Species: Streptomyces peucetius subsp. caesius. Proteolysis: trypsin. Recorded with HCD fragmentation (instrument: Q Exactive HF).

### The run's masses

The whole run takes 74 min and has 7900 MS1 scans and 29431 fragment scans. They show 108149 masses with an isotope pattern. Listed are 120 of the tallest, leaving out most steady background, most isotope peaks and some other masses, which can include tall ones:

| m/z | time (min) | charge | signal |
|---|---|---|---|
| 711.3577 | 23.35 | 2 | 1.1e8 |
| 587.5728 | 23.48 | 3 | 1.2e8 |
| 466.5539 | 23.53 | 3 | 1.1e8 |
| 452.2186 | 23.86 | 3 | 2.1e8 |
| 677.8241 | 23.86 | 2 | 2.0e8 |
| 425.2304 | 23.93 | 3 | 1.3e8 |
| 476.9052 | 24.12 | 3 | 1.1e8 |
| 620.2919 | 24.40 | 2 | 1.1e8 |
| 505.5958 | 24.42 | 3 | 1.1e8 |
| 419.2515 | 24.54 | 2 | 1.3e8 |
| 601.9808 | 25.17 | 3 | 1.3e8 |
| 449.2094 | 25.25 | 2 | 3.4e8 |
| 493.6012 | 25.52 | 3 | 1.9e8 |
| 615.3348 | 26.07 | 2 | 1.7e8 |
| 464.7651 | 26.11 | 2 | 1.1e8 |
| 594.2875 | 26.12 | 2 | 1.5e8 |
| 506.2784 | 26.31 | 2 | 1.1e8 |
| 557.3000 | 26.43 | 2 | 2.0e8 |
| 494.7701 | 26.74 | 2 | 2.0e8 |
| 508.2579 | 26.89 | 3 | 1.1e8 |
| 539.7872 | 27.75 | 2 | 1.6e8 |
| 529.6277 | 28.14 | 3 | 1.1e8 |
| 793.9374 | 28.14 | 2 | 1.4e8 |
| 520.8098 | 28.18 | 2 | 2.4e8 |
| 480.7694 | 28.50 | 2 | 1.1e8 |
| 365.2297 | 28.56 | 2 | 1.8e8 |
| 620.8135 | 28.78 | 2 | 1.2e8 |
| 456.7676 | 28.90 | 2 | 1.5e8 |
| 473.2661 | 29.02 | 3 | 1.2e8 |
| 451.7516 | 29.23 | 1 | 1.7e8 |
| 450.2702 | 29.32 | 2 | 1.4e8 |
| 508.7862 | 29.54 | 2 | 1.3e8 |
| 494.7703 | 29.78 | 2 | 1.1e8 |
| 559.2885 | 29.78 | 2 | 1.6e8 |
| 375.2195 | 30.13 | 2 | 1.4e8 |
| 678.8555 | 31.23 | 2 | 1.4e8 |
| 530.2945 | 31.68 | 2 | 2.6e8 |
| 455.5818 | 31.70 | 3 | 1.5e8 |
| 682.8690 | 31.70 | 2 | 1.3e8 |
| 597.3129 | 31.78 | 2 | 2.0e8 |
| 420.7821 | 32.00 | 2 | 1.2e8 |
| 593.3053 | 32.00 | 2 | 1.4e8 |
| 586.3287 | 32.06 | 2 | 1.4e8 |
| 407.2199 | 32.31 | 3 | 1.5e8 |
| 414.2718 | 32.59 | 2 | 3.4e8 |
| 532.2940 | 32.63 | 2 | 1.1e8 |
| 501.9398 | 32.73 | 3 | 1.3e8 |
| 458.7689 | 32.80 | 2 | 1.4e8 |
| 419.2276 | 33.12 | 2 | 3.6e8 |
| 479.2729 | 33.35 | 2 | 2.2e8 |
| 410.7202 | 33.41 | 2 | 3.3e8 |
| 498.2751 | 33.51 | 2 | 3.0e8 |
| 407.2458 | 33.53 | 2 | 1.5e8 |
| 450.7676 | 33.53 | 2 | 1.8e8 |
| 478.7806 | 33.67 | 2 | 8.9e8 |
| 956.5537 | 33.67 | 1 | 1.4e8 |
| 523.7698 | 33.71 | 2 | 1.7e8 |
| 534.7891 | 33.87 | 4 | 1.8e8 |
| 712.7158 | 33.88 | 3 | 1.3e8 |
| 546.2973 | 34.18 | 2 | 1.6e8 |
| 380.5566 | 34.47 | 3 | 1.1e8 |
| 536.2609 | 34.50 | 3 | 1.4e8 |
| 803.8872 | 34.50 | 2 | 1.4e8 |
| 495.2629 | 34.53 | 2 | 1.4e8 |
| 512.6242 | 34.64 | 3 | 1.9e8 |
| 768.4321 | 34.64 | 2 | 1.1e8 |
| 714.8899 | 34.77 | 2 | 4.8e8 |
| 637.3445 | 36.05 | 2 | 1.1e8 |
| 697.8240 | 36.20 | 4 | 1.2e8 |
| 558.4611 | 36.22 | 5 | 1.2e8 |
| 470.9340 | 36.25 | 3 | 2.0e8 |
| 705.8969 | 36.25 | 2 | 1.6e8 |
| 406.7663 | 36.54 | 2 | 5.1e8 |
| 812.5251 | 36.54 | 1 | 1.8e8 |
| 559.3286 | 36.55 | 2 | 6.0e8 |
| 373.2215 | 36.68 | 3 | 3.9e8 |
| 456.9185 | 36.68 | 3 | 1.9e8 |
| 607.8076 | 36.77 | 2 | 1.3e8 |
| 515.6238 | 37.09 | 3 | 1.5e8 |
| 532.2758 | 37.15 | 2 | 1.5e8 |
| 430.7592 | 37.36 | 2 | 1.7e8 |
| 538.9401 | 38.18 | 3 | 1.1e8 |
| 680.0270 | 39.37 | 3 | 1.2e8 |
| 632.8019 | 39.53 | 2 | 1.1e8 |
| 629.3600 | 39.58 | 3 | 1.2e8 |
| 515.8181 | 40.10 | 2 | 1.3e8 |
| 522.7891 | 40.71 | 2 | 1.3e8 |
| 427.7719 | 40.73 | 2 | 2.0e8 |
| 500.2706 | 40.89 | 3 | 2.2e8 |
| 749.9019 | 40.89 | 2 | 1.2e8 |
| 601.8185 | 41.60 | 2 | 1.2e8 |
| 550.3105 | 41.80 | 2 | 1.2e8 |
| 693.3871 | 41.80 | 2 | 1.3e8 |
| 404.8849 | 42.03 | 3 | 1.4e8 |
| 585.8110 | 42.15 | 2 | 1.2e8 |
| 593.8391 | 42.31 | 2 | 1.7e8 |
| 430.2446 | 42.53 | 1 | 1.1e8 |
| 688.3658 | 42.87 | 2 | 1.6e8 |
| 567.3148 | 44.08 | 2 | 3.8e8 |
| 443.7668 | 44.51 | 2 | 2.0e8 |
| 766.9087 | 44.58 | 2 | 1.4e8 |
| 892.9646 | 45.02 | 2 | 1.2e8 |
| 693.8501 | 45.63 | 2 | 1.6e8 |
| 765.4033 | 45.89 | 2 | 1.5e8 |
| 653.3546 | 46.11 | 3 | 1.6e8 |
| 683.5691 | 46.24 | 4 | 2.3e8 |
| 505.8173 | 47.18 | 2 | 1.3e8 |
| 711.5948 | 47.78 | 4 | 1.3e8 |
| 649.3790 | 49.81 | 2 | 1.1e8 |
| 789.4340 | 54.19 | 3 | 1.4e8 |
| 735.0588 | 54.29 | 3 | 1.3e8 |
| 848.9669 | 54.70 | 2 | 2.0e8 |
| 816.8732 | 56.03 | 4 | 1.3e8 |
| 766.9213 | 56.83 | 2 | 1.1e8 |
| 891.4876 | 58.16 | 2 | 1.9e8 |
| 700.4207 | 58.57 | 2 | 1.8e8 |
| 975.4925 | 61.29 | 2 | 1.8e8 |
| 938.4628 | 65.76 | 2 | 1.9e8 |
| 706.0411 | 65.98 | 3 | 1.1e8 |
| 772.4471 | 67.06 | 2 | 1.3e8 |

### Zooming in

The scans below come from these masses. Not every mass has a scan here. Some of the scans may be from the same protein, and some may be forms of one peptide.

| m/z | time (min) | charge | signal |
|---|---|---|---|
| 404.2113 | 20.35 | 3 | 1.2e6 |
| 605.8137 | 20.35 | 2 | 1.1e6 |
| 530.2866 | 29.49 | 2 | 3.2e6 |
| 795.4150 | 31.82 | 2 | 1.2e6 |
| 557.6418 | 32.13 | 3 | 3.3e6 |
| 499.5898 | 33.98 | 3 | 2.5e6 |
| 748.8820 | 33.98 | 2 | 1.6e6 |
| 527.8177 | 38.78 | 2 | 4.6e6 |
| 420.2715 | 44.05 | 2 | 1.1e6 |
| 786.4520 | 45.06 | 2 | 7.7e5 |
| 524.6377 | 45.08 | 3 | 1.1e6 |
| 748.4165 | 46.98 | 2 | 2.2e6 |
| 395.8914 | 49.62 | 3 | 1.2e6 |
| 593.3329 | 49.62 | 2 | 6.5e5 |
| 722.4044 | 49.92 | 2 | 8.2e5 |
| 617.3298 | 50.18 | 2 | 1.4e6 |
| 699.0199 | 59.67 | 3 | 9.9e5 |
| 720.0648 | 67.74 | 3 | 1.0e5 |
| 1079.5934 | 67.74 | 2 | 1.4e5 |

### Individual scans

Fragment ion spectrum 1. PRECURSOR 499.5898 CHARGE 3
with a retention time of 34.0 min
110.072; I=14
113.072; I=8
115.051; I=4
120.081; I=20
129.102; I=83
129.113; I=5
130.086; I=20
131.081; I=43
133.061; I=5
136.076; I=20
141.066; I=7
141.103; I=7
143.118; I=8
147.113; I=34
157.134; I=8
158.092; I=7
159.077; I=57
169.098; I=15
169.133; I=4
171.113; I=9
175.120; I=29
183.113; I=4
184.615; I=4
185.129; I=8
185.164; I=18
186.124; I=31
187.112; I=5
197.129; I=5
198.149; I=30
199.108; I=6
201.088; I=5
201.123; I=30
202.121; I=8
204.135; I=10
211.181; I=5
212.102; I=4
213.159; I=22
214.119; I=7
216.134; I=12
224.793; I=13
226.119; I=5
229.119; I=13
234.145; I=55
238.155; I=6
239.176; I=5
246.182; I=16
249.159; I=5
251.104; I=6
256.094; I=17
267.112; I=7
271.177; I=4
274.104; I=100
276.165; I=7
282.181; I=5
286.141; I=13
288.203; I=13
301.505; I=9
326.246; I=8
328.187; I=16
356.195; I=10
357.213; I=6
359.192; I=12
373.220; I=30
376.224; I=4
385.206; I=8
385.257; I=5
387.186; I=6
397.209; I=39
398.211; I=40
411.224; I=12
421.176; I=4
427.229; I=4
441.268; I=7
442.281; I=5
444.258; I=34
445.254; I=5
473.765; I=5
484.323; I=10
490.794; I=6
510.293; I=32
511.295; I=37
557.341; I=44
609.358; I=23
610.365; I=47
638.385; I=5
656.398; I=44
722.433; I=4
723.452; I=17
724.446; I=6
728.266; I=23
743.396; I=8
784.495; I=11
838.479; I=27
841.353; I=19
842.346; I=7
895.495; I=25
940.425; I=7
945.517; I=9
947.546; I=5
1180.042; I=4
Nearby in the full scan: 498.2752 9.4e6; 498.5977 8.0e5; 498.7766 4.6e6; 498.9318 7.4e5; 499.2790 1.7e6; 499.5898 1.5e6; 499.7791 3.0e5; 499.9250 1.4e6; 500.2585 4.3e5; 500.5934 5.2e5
Suggested sequence: AC(+57.02)HETELVLAPTR
Confidence: near certain, 99%
From: NADPH-dependent 2,4-dienoyl-CoA reductase (OGH68_19155, A0ABY6I8Q9)
What each peak is:
imm. H: 110.072
imm. R: 129.113
y1-NH3: 158.092
y1: 175.120
y3^2: 187.112
y4-NH3^2: 214.119
y2: 276.165
y3-NH3: 356.195
y3: 373.220
y7^2: 385.257
b7^2: 421.176
y4-NH3: 427.229
y4: 444.258
y5: 557.341
y6: 656.398
b6: 728.266
b7: 841.353
b8: 940.425
Probably co-isolated: TGDIVLYSK (2+, m/z 498.27): y1 147.113, b2 159.077, y2 234.145, b3 274.104, b4 387.186, y3 397.209, y4 510.293, y5 609.358

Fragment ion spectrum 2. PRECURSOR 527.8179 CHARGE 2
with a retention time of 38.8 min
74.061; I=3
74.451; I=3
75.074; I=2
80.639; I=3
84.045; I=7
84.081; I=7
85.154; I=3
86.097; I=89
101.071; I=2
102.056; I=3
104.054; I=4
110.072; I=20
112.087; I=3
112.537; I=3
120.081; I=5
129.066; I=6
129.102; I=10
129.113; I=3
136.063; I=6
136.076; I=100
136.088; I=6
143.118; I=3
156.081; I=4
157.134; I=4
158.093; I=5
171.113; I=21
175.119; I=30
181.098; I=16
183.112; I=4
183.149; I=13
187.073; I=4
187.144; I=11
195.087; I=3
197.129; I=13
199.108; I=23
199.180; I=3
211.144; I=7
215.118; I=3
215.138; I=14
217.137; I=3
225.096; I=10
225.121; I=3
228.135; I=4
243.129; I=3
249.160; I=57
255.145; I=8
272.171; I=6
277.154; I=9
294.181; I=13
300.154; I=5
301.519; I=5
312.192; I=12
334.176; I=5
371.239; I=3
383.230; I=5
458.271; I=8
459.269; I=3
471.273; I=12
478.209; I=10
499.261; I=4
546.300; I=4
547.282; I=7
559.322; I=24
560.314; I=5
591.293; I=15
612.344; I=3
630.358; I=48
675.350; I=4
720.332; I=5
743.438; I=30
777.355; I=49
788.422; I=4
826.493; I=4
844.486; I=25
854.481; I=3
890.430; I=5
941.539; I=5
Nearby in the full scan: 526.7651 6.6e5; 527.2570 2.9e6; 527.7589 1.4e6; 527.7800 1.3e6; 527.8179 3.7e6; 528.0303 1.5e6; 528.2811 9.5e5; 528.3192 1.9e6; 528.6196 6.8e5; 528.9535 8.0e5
Suggested sequence: IPTIATSVPR
Confidence: near certain, 99%
From: NADPH-dependent 2,4-dienoyl-CoA reductase (OGH68_19155, A0ABY6I8Q9)
What each peak is:
imm. L/I: 86.097
imm. R-NH3: 112.087
imm. R: 129.113
y1-NH3: 158.093
y1: 175.119
a2: 183.149
b2: 211.144
y2-NH3: 255.145
y2: 272.171
b3-H2O: 294.181
b3: 312.192
y3: 371.239
internal PTIA: 383.230
y4: 458.271
y9^2: 471.273
y5: 559.322
y6-H2O: 612.344
y6: 630.358
y7: 743.438
y8: 844.486
y9: 941.539
Probably co-isolated: YLGELGMDR (2+, m/z 527.26): b2 277.154, b3 334.176, y4 478.209, y5 591.293, y6 720.332, y7 777.355

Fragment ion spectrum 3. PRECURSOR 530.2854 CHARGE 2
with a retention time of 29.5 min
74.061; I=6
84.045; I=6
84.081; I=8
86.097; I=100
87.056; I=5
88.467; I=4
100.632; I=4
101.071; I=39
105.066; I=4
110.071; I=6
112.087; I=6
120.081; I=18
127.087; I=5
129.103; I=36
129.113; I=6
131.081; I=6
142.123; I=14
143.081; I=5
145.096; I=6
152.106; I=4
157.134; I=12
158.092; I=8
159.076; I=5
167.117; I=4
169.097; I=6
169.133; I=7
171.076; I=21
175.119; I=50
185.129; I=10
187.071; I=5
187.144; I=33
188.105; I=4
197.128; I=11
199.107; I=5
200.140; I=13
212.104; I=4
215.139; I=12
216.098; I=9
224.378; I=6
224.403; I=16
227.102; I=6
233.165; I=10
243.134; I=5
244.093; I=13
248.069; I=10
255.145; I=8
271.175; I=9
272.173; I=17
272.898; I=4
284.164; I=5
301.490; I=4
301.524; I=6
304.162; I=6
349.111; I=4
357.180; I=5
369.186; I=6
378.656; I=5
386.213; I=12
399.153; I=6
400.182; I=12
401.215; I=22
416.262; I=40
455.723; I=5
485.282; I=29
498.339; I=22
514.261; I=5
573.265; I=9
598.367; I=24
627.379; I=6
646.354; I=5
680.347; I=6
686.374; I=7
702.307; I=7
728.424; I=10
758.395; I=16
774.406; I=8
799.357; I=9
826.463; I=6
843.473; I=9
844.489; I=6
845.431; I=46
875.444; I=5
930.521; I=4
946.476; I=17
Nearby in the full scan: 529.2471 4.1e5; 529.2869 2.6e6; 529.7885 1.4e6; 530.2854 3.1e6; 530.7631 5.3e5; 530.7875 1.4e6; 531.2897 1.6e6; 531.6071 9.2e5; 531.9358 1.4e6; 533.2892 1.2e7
Suggested sequence: ITSC(+57.02)LVNPR
Confidence: near certain, 99%
From: NADPH-dependent 2,4-dienoyl-CoA reductase (OGH68_19155, A0ABY6I8Q9)
What each peak is:
imm. T: 74.061
imm. L/I: 86.097
imm. N: 87.056
imm. R-NH3: 112.087
imm. R: 129.113
y1-NH3: 158.092
y1: 175.119
a2: 187.144
b2-H2O: 197.128
b2: 215.139
y2-NH3: 255.145
y2: 272.173
b3-H2O: 284.164
y3-NH3: 369.186
y3: 386.213
y4: 485.282
y5: 598.367
y6: 758.395
y7: 845.431
y8: 946.476

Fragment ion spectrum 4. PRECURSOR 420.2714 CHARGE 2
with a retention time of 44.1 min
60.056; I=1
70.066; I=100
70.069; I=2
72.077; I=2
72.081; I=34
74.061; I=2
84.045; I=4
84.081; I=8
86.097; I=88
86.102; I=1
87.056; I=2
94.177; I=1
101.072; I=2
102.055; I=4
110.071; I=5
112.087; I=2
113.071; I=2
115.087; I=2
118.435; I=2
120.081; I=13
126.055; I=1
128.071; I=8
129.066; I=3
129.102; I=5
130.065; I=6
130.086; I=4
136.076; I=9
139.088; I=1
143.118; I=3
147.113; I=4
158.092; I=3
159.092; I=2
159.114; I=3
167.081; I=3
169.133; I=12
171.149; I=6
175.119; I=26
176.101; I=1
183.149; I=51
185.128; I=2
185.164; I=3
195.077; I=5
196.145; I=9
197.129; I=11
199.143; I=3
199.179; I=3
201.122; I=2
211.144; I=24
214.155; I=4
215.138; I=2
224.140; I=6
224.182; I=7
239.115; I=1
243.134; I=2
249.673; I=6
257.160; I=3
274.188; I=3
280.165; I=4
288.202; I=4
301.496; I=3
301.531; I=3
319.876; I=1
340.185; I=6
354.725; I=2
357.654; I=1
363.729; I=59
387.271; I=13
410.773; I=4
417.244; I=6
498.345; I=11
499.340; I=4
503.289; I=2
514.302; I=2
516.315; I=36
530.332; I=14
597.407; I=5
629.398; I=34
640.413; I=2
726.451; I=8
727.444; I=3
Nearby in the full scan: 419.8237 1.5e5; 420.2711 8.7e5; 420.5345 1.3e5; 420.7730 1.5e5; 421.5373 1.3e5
Suggested sequence: LPLEIVR
Confidence: near certain, 99%
From: NADPH-dependent 2,4-dienoyl-CoA reductase (OGH68_19155, A0ABY6I8Q9)
What each peak is:
imm. P: 70.066
imm. V: 72.081
imm. E-H2O: 84.045
imm. L/I: 86.097
imm. E: 102.055
imm. R-NH3: 112.087
y1-NH3: 158.092
y1: 175.119
a2: 183.149
b2: 211.144
internal LE-CO: 215.138
internal LE: 243.134
y2-NH3: 257.160
y2: 274.188
internal PLE: 340.185
y6-H2O^2: 354.725
y6^2: 363.729
y3: 387.271
y4: 516.315
y5: 629.398
y6: 726.451

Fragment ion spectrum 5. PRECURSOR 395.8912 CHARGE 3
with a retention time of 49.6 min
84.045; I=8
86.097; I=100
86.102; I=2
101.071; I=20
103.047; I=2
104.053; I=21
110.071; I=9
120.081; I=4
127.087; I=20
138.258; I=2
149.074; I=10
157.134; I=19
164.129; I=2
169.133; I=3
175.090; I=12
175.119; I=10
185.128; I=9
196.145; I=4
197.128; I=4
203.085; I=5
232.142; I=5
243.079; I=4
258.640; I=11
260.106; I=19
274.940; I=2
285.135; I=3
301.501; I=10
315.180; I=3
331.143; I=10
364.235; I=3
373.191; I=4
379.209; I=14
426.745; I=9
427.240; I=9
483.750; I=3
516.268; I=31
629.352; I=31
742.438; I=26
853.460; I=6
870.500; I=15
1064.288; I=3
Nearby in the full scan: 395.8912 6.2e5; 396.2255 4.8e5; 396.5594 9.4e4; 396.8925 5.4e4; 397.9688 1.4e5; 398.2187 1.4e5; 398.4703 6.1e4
Suggested sequence: IAMQILHFGR
Confidence: near certain, 99%
From: NADPH-dependent 2,4-dienoyl-CoA reductase (OGH68_19155, A0ABY6I8Q9)
What each peak is:
imm. Q-NH3: 84.045
imm. L/I: 86.097
imm. Q: 101.071
imm. M: 104.053
imm. H: 110.071
imm. F: 120.081
a2: 157.134
internal AM-CO: 175.090
y1: 175.119
b2: 185.128
internal AM: 203.085
y2: 232.142
y4^2: 258.640
internal MQ: 260.106
internal HF: 285.135
y5^2: 315.180
internal AMQ: 331.143
internal ILH: 364.235
internal MQI: 373.191
y3: 379.209
y7-NH3^2: 427.240
y4: 516.268
y5: 629.352
y6: 742.438
y7-NH3: 853.460
y7: 870.500

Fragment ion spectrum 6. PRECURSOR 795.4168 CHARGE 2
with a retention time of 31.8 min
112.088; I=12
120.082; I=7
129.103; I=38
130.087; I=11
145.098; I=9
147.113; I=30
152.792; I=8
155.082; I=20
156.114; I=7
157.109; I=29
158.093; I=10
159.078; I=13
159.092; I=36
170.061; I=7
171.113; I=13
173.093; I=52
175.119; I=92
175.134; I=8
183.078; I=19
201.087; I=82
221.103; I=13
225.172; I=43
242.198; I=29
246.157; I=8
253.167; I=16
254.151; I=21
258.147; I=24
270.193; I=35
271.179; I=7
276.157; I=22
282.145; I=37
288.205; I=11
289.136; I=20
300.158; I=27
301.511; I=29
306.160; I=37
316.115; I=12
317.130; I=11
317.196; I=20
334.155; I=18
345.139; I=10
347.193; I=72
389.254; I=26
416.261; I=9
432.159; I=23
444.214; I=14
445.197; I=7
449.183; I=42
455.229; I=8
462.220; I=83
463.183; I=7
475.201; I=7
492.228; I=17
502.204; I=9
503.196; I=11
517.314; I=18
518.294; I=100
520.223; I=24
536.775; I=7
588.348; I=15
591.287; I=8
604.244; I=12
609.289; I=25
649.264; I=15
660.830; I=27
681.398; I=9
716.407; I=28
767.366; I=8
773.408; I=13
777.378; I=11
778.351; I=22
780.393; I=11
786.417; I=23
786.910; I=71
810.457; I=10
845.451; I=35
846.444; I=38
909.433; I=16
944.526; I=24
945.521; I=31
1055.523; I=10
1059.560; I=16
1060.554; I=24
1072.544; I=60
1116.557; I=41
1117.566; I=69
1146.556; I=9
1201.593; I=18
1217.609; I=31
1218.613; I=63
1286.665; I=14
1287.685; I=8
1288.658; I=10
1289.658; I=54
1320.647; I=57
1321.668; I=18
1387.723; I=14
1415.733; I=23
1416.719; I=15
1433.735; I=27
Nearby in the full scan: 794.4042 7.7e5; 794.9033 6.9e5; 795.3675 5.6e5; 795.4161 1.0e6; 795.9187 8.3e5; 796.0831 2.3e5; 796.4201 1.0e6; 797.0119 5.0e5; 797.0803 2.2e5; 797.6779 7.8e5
Suggested sequence: RIPGKEEFDETLR
Confidence: near certain, 99%
From: NADPH-dependent 2,4-dienoyl-CoA reductase (OGH68_19155, A0ABY6I8Q9)
What each peak is:
imm. R-NH3: 112.088
imm. F: 120.082
y1-H2O: 157.109
y1-NH3: 158.093
y1: 175.119
a2: 242.198
b2-NH3: 253.167
b2: 270.193
y2-NH3: 271.179
y2: 288.205
y3: 389.254
internal GKEE: 444.214
y4: 518.294
b9^2: 536.775
y11^2: 660.830
b6: 681.398
y6: 780.393
parent-H2O^2: 786.417
parent-NH3^2: 786.910
b7: 810.457
y7: 909.433
b9-NH3: 1055.523
b9: 1072.544
b10: 1201.593
y11: 1320.647
b12: 1415.733
y12-NH3: 1416.719
y12: 1433.735
Probably co-isolated: EAVATGDVEQATVAAR (2+, m/z 794.40): b2 201.087, y2 246.157, b3 300.158, y3 317.196, y4 416.261, y5 517.314, y6 588.348, y7 716.407, y8 845.451, y9 944.526, y12 1217.609, y13 1288.658, y14 1387.723

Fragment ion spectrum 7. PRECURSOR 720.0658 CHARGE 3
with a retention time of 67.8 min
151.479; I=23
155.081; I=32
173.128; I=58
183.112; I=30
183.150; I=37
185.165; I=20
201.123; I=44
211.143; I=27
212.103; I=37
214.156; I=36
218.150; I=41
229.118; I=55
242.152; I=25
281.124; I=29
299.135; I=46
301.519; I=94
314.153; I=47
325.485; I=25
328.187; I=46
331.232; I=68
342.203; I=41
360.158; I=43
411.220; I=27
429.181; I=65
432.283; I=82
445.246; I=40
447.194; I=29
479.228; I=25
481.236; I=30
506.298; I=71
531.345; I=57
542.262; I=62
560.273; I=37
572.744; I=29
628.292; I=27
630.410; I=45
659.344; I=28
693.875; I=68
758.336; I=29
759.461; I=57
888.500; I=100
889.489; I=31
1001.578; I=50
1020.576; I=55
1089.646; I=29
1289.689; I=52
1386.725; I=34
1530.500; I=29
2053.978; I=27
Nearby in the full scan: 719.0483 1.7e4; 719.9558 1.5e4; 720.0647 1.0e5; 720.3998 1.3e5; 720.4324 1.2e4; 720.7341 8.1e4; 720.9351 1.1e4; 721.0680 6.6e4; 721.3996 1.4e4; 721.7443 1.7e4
Suggested sequence: LSMLDLVPGGSSLEEVVTLAK
Confidence: near certain, 98%
From: NADPH-dependent 2,4-dienoyl-CoA reductase (OGH68_19155, A0ABY6I8Q9)
What each peak is:
internal PG: 155.081
a2: 173.128
b2-H2O: 183.112
b2: 201.123
internal PGG: 212.103
y2: 218.150
internal LD: 229.118
internal PGGS: 299.135
b3-H2O: 314.153
internal DLV: 328.187
y3: 331.232
internal LDL: 342.203
internal MLD: 360.158
y4: 432.283
b4: 445.246
y5: 531.345
b5-H2O: 542.262
b5: 560.273
y6: 630.410
y14^2: 693.875
y7: 759.461
y8: 888.500
y9: 1001.578
y13: 1289.689
y14: 1386.725

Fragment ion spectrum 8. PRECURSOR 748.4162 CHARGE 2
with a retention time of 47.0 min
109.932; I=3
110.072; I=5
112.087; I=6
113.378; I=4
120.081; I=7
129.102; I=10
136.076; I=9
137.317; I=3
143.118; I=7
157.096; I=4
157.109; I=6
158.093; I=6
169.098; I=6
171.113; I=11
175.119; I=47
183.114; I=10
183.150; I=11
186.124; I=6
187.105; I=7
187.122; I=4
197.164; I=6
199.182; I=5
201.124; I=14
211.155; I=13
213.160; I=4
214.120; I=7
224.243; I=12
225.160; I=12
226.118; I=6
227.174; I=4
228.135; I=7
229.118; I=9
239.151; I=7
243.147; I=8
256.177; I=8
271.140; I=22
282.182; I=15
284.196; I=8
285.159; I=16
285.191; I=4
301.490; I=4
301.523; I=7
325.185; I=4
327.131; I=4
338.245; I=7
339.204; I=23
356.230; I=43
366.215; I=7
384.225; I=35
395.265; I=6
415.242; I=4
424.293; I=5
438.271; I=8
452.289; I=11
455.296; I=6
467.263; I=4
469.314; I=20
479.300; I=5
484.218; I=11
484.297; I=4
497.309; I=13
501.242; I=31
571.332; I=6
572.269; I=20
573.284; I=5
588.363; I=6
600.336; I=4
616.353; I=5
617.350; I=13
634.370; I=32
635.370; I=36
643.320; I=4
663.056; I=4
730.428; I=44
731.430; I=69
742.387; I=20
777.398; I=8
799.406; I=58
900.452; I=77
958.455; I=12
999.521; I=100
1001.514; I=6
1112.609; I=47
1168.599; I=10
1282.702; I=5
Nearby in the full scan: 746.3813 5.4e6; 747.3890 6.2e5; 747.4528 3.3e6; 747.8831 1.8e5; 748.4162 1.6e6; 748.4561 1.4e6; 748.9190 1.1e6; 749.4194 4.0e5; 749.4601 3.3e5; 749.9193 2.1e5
Suggested sequence: GGVGLIVTGGIAPNDR
Confidence: near certain, 99%
From: NADPH-dependent 2,4-dienoyl-CoA reductase (OGH68_19155, A0ABY6I8Q9)
What each peak is:
imm. R-NH3: 112.087
internal GV-CO: 129.102
internal GL-CO: 143.118
internal GV: 157.096
y1-H2O: 157.109
y1-NH3: 158.093
internal AP: 169.098
internal GL: 171.113
y1: 175.119
internal VT-H2O: 183.114
a3: 186.124
internal LI-CO: 199.182
internal VT: 201.124
internal IV: 213.160
b3: 214.120
internal LI: 227.174
internal GGI: 228.135
a4: 243.147
b4: 271.140
internal IAP: 282.182
internal GLI: 284.196
internal PND: 327.131
internal GIAP: 339.204
a5: 356.230
b5-H2O: 366.215
b5: 384.225
a6: 469.314
b6-H2O: 479.300
y4-NH3: 484.218
b6: 497.309
y4: 501.242
y7: 742.387
y8: 799.406
y9: 900.452
y10: 999.521
y11: 1112.609
y13: 1282.702

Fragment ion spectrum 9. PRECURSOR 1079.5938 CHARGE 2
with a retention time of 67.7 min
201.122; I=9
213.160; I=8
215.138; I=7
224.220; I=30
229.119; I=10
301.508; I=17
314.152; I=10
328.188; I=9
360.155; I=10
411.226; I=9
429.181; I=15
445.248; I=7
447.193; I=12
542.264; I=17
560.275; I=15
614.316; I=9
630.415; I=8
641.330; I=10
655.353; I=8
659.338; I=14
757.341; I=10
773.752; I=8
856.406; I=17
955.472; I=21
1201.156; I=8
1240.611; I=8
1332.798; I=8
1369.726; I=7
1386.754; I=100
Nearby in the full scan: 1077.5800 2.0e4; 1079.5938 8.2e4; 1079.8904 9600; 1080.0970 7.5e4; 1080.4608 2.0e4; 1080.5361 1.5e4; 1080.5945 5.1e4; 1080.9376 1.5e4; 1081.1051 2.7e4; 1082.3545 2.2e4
Same neutral mass as scan 7, in a different charge state and at about the same time. Recurring here: that scan's b2, b4, b5, y6 and y14.
Suggested sequence: LSMLDLVPGGSSLEEVVTLAK
Confidence: very likely, 90%
From: NADPH-dependent 2,4-dienoyl-CoA reductase (OGH68_19155, A0ABY6I8Q9)
What each peak is:
b2: 201.122
internal LV: 213.160
internal TL: 215.138
internal LD: 229.119
b3-H2O: 314.152
internal DLV: 328.188
b4: 445.248
internal SMLD: 447.193
b5-H2O: 542.264
b5: 560.275
y6: 630.415
b6-H2O: 655.353
y14-NH3: 1369.726
y14: 1386.754

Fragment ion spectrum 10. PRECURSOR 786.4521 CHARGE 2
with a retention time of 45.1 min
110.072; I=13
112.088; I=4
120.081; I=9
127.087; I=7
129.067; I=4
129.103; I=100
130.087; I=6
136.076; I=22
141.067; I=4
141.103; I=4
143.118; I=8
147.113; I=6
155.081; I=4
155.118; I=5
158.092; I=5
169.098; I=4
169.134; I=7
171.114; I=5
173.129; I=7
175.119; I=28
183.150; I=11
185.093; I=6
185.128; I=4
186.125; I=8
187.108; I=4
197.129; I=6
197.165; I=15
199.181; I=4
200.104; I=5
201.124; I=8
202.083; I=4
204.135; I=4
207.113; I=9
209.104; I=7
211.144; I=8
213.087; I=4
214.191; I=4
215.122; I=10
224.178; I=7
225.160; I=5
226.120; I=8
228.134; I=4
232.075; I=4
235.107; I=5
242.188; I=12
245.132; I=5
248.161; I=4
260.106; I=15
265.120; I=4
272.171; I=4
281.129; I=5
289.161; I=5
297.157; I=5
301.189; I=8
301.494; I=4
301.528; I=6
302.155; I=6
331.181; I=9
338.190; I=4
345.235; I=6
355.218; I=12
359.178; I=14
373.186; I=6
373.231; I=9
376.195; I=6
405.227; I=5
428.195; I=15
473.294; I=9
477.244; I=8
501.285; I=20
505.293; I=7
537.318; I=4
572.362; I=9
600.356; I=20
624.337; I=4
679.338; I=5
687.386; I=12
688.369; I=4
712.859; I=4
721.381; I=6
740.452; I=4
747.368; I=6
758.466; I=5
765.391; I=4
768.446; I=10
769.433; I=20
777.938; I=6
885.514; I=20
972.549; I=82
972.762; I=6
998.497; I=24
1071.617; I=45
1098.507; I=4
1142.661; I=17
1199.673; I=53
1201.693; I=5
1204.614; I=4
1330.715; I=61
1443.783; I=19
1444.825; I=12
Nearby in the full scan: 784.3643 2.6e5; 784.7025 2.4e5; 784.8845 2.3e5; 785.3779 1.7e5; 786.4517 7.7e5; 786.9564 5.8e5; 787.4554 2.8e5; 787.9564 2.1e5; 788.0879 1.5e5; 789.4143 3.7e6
Suggested sequence: KLMGAVSVPLVTSNR
Confidence: near certain, 99%
From: NADPH-dependent 2,4-dienoyl-CoA reductase (OGH68_19155, A0ABY6I8Q9)
What each peak is:
imm. R-NH3: 112.088
internal GA: 129.067
internal AV-CO: 143.118
y1-NH3: 158.092
internal VS-H2O: 169.098
internal VP-CO: 169.134
internal AV: 171.114
internal VT-CO: 173.129
y1: 175.119
internal PL-CO: 183.150
internal VS: 187.108
internal VP: 197.129
internal VT: 201.124
internal SN: 202.083
internal PL: 211.144
a2: 214.191
b2-H2O: 224.178
b2-NH3: 225.160
internal GAV: 228.134
b2: 242.188
internal LM: 245.132
internal MGA: 260.106
y2: 289.161
internal LMG: 302.155
a3: 345.235
b3-H2O: 355.218
internal MGAV: 359.178
b3: 373.231
y3: 376.195
a5: 473.294
y4: 477.244
b5: 501.285
a6: 572.362
b6: 600.356
b7: 687.386
b8-H2O: 768.446
b8-NH3: 769.433
parent-NH3^2: 777.938
y8: 885.514
y9: 972.549
y10: 1071.617
y11: 1142.661
y12: 1199.673
y13: 1330.715
y14: 1443.783

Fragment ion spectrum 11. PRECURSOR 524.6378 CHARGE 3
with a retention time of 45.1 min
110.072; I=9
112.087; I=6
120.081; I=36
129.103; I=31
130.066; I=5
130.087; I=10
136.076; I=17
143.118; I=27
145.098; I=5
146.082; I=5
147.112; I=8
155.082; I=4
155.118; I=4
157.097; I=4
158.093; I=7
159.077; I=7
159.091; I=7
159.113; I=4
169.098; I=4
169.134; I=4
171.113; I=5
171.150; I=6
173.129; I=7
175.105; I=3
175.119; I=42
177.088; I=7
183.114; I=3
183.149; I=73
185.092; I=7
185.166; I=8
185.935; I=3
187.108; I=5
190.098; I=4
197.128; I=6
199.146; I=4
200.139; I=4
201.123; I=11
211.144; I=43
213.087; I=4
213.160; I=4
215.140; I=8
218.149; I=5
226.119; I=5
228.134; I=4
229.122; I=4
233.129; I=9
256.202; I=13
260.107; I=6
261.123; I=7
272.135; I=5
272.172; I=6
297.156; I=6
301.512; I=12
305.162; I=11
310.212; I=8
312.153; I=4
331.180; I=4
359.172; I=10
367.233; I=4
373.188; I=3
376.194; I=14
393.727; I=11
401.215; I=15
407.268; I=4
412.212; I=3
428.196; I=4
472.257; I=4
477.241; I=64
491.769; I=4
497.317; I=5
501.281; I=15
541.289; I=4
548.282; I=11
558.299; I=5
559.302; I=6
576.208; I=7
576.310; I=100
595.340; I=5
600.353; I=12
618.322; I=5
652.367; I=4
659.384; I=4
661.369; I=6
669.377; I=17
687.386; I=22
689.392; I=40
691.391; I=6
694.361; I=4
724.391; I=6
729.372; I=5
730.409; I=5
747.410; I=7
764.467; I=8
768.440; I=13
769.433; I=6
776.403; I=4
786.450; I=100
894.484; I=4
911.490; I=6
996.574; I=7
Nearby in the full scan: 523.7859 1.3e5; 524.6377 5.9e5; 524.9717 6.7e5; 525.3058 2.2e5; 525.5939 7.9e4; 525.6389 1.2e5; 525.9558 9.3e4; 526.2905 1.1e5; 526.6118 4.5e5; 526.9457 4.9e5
The same neutral mass as scan 10, in a different charge state and at about the same time. Shared peaks include that scan's b5, b6, b7, y1, y3 and y4.
Suggested sequence: KLMGAVSVPLVTSNR
Confidence: near certain, 99%
From: NADPH-dependent 2,4-dienoyl-CoA reductase (OGH68_19155, A0ABY6I8Q9)
What each peak is:
imm. R-NH3: 112.087
internal AV-CO: 143.118
y1-NH3: 158.093
internal VS-CO: 159.113
internal VS-H2O: 169.098
internal VP-CO: 169.134
internal AV: 171.113
internal VT-CO: 173.129
y1: 175.119
internal VT-H2O: 183.114
internal PL-CO: 183.149
internal LV-CO: 185.166
internal VS: 187.108
internal VP: 197.128
internal VT: 201.123
internal PL: 211.144
internal LV: 213.160
internal GAV: 228.134
internal MGA: 260.107
y2-NH3: 272.135
internal VPL: 310.212
y3-NH3: 359.172
internal LMGA: 373.188
y3: 376.194
b8^2: 393.727
y4: 477.241
b5: 501.281
y5-H2O: 558.299
y5: 576.310
b6: 600.353
b7-H2O: 669.377
b7: 687.386
y6: 689.392
b8-H2O: 768.440
b8-NH3: 769.433
b8: 786.450
b10: 996.574

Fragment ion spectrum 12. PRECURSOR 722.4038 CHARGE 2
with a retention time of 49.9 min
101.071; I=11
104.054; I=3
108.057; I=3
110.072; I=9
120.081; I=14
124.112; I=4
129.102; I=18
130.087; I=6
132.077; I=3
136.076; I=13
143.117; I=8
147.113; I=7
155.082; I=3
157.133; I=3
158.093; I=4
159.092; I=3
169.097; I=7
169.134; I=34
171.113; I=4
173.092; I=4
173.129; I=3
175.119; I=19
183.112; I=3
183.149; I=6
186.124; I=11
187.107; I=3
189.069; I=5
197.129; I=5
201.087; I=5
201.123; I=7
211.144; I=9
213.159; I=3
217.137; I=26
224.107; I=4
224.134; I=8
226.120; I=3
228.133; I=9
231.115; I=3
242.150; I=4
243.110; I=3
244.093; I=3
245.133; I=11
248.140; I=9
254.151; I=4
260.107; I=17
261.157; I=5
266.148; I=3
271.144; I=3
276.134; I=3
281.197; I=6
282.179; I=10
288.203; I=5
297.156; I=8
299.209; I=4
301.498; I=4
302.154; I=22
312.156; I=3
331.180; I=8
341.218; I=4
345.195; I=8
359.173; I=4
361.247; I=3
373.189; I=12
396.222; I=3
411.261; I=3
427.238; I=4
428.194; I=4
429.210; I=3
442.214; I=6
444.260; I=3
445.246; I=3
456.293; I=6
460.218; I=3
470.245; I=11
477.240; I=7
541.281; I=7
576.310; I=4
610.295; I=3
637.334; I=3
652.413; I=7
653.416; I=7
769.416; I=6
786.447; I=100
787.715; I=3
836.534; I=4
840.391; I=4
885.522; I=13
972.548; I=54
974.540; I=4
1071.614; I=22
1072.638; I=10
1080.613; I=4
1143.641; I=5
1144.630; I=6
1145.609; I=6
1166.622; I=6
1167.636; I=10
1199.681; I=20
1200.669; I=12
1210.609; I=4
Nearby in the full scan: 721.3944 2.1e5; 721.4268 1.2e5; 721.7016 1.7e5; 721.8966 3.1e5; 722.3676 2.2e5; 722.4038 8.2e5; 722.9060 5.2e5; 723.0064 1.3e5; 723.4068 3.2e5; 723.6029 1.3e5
Compared with scan 10, this peptide measures about 128.10 Da lighter. The peaks in common include that scan's y1, y4, y8, y9, y10 and y12. Shifted by that mass: scan 10's b3 to 245.133 (b2 here), b5 to 373.189 (b4 here).
Suggested sequence: LMGAVSVPLVTSNR
Confidence: near certain, 99%
From: NADPH-dependent 2,4-dienoyl-CoA reductase (OGH68_19155, A0ABY6I8Q9)
What each peak is:
imm. M: 104.054
internal AV-CO: 143.117
y1-NH3: 158.093
internal VS-H2O: 169.097
internal VP-CO: 169.134
internal AV: 171.113
internal VT-CO: 173.129
y1: 175.119
internal VT-H2O: 183.112
internal PL-CO: 183.149
internal VS: 187.107
internal MG: 189.069
internal VP: 197.129
internal VT: 201.123
internal PL: 211.144
internal LV: 213.159
a2: 217.137
internal GAV: 228.133
b2: 245.133
internal MGA: 260.107
b3: 302.154
a4: 345.195
y3-NH3: 359.173
b4: 373.189
internal PLVT: 411.261
y4-NH3: 460.218
y4: 477.240
b6-H2O: 541.281
y5: 576.310
y7-NH3: 769.416
y7: 786.447
y8: 885.522
y9: 972.548
y10: 1071.614
y12: 1199.681

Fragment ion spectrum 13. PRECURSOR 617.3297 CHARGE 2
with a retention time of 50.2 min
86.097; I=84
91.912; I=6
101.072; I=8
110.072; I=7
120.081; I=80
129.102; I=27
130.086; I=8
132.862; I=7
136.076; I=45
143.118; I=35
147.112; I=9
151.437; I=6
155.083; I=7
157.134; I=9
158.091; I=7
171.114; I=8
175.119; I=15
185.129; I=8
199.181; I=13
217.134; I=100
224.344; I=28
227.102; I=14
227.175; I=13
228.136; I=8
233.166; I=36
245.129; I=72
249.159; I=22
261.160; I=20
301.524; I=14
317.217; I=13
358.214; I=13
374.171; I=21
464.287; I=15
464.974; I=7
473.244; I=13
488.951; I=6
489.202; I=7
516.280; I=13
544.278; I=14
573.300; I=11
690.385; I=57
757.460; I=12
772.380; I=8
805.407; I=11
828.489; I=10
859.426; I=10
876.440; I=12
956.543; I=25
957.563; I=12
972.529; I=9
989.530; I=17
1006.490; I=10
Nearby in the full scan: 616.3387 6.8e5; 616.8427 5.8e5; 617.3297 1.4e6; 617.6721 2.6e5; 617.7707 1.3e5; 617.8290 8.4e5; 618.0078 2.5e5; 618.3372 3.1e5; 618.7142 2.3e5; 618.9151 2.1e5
Suggested sequence: PFLADPEFVAK
Confidence: near certain, 99%
From: NADPH-dependent 2,4-dienoyl-CoA reductase (OGH68_19155, A0ABY6I8Q9)
What each peak is:
imm. L/I: 86.097
imm. F: 120.081
y1-H2O: 129.102
y1-NH3: 130.086
internal VA-CO: 143.118
y1: 147.112
internal LA-CO: 157.134
internal VA: 171.114
internal LA: 185.129
a2: 217.134
internal PE: 227.102
internal FL-CO: 233.166
b2: 245.129
internal FL: 261.160
y3: 317.217
b3: 358.214
internal PEF: 374.171
y4: 464.287
a5: 516.280
b5: 544.278
y6: 690.385
y7: 805.407
y8-NH3: 859.426
y8: 876.440
y9: 989.530

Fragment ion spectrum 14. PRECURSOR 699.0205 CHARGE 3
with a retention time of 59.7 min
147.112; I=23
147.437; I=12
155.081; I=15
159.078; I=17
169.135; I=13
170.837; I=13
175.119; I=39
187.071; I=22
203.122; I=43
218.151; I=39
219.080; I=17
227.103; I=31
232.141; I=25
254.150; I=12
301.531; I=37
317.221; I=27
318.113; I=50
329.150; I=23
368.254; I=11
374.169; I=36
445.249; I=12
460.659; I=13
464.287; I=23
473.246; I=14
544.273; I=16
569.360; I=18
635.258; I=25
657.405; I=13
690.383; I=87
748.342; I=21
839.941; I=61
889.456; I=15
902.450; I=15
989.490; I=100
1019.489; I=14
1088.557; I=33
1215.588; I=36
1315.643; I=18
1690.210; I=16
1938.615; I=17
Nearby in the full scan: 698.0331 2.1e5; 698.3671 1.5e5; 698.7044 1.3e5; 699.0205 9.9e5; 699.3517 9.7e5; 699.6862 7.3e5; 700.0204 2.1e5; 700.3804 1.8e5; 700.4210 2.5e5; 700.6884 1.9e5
Against scan 13, this peptide measures about 861.39 Da heavier. The peaks in common include scan 13's y1, y3, y4 and y6.
Suggested sequence: ADMVSMARPFLADPEFVAK
Confidence: near certain, 99%
From: NADPH-dependent 2,4-dienoyl-CoA reductase (OGH68_19155, A0ABY6I8Q9)
What each peak is:
y1: 147.112
a2: 159.078
b2: 187.071
y2: 218.151
y3: 317.221
b3: 318.113
internal PEF: 374.169
y4: 464.287
b6: 635.258
y6: 690.383
y15^2: 839.941
y16^2: 889.456

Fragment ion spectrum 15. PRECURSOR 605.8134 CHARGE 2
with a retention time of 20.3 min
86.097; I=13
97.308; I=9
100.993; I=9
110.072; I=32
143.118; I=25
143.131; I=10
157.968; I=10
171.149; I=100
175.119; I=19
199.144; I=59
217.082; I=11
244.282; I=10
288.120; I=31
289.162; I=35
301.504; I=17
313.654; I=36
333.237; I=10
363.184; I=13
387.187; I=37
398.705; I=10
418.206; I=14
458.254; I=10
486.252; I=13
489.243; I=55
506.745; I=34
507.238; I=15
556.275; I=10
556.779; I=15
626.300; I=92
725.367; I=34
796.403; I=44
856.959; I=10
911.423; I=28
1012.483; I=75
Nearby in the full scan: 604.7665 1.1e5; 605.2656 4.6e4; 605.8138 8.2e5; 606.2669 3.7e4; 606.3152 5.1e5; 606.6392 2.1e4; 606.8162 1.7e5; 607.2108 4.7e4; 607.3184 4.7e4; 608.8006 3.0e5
Suggested sequence: VVTDAVHAEGGR
Confidence: near certain, 99%
From: NADPH-dependent 2,4-dienoyl-CoA reductase (OGH68_19155, A0ABY6I8Q9)
What each peak is:
imm. H: 110.072
a2: 171.149
y1: 175.119
b2: 199.144
internal TD: 217.082
internal TDA: 288.120
y3: 289.162
y6^2: 313.654
y7^2: 363.184
internal VTDA: 387.187
y8^2: 398.705
y4: 418.206
b5: 486.252
y5: 489.243
y10^2: 506.745
y11^2: 556.275
y11^2 iso1: 556.779
y6: 626.300
y7: 725.367
y8: 796.403
y9: 911.423
y10: 1012.483

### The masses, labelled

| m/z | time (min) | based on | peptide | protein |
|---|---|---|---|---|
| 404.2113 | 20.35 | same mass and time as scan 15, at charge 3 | VVTDAVHAEGGR | NADPH-dependent 2,4-dienoyl-CoA reductase (A0ABY6I8Q9) |
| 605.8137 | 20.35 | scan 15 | VVTDAVHAEGGR | NADPH-dependent 2,4-dienoyl-CoA reductase (A0ABY6I8Q9) |
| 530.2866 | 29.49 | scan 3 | ITSC(+57.02)LVNPR | NADPH-dependent 2,4-dienoyl-CoA reductase (A0ABY6I8Q9) |
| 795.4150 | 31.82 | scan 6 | RIPGKEEFDETLR | NADPH-dependent 2,4-dienoyl-CoA reductase (A0ABY6I8Q9) |
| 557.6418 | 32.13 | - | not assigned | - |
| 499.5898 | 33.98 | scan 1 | AC(+57.02)HETELVLAPTR | NADPH-dependent 2,4-dienoyl-CoA reductase (A0ABY6I8Q9) |
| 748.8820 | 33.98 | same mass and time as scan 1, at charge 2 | AC(+57.02)HETELVLAPTR | NADPH-dependent 2,4-dienoyl-CoA reductase (A0ABY6I8Q9) |
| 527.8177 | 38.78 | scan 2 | IPTIATSVPR | NADPH-dependent 2,4-dienoyl-CoA reductase (A0ABY6I8Q9) |
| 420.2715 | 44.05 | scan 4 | LPLEIVR | NADPH-dependent 2,4-dienoyl-CoA reductase (A0ABY6I8Q9) |
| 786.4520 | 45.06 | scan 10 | KLMGAVSVPLVTSNR | NADPH-dependent 2,4-dienoyl-CoA reductase (A0ABY6I8Q9) |
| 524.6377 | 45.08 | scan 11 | KLMGAVSVPLVTSNR | NADPH-dependent 2,4-dienoyl-CoA reductase (A0ABY6I8Q9) |
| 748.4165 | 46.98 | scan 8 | GGVGLIVTGGIAPNDR | NADPH-dependent 2,4-dienoyl-CoA reductase (A0ABY6I8Q9) |
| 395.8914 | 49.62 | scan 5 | IAMQILHFGR | NADPH-dependent 2,4-dienoyl-CoA reductase (A0ABY6I8Q9) |
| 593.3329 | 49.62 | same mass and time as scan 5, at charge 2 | IAMQILHFGR | NADPH-dependent 2,4-dienoyl-CoA reductase (A0ABY6I8Q9) |
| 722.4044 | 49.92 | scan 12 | LMGAVSVPLVTSNR | NADPH-dependent 2,4-dienoyl-CoA reductase (A0ABY6I8Q9) |
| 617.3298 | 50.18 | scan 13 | PFLADPEFVAK | NADPH-dependent 2,4-dienoyl-CoA reductase (A0ABY6I8Q9) |
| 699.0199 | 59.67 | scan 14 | ADMVSMARPFLADPEFVAK | NADPH-dependent 2,4-dienoyl-CoA reductase (A0ABY6I8Q9) |
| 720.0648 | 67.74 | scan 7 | LSMLDLVPGGSSLEEVVTLAK | NADPH-dependent 2,4-dienoyl-CoA reductase (A0ABY6I8Q9) |
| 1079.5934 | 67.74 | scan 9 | LSMLDLVPGGSSLEEVVTLAK | NADPH-dependent 2,4-dienoyl-CoA reductase (A0ABY6I8Q9) |

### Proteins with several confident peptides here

- Scans 1, 2, 3, 4, 5, 6, 7, 8, 9, 10, 11, 12, 13, 14 and 15: 13 peptides of NADPH-dependent 2,4-dienoyl-CoA reductase (OGH68_19155, A0ABY6I8Q9). These scans cover residues 62-77, 98-119, 206-212, 228-248, 269-278, 287-301, 317-335, 363-384 and 430-442 of its 684 residues.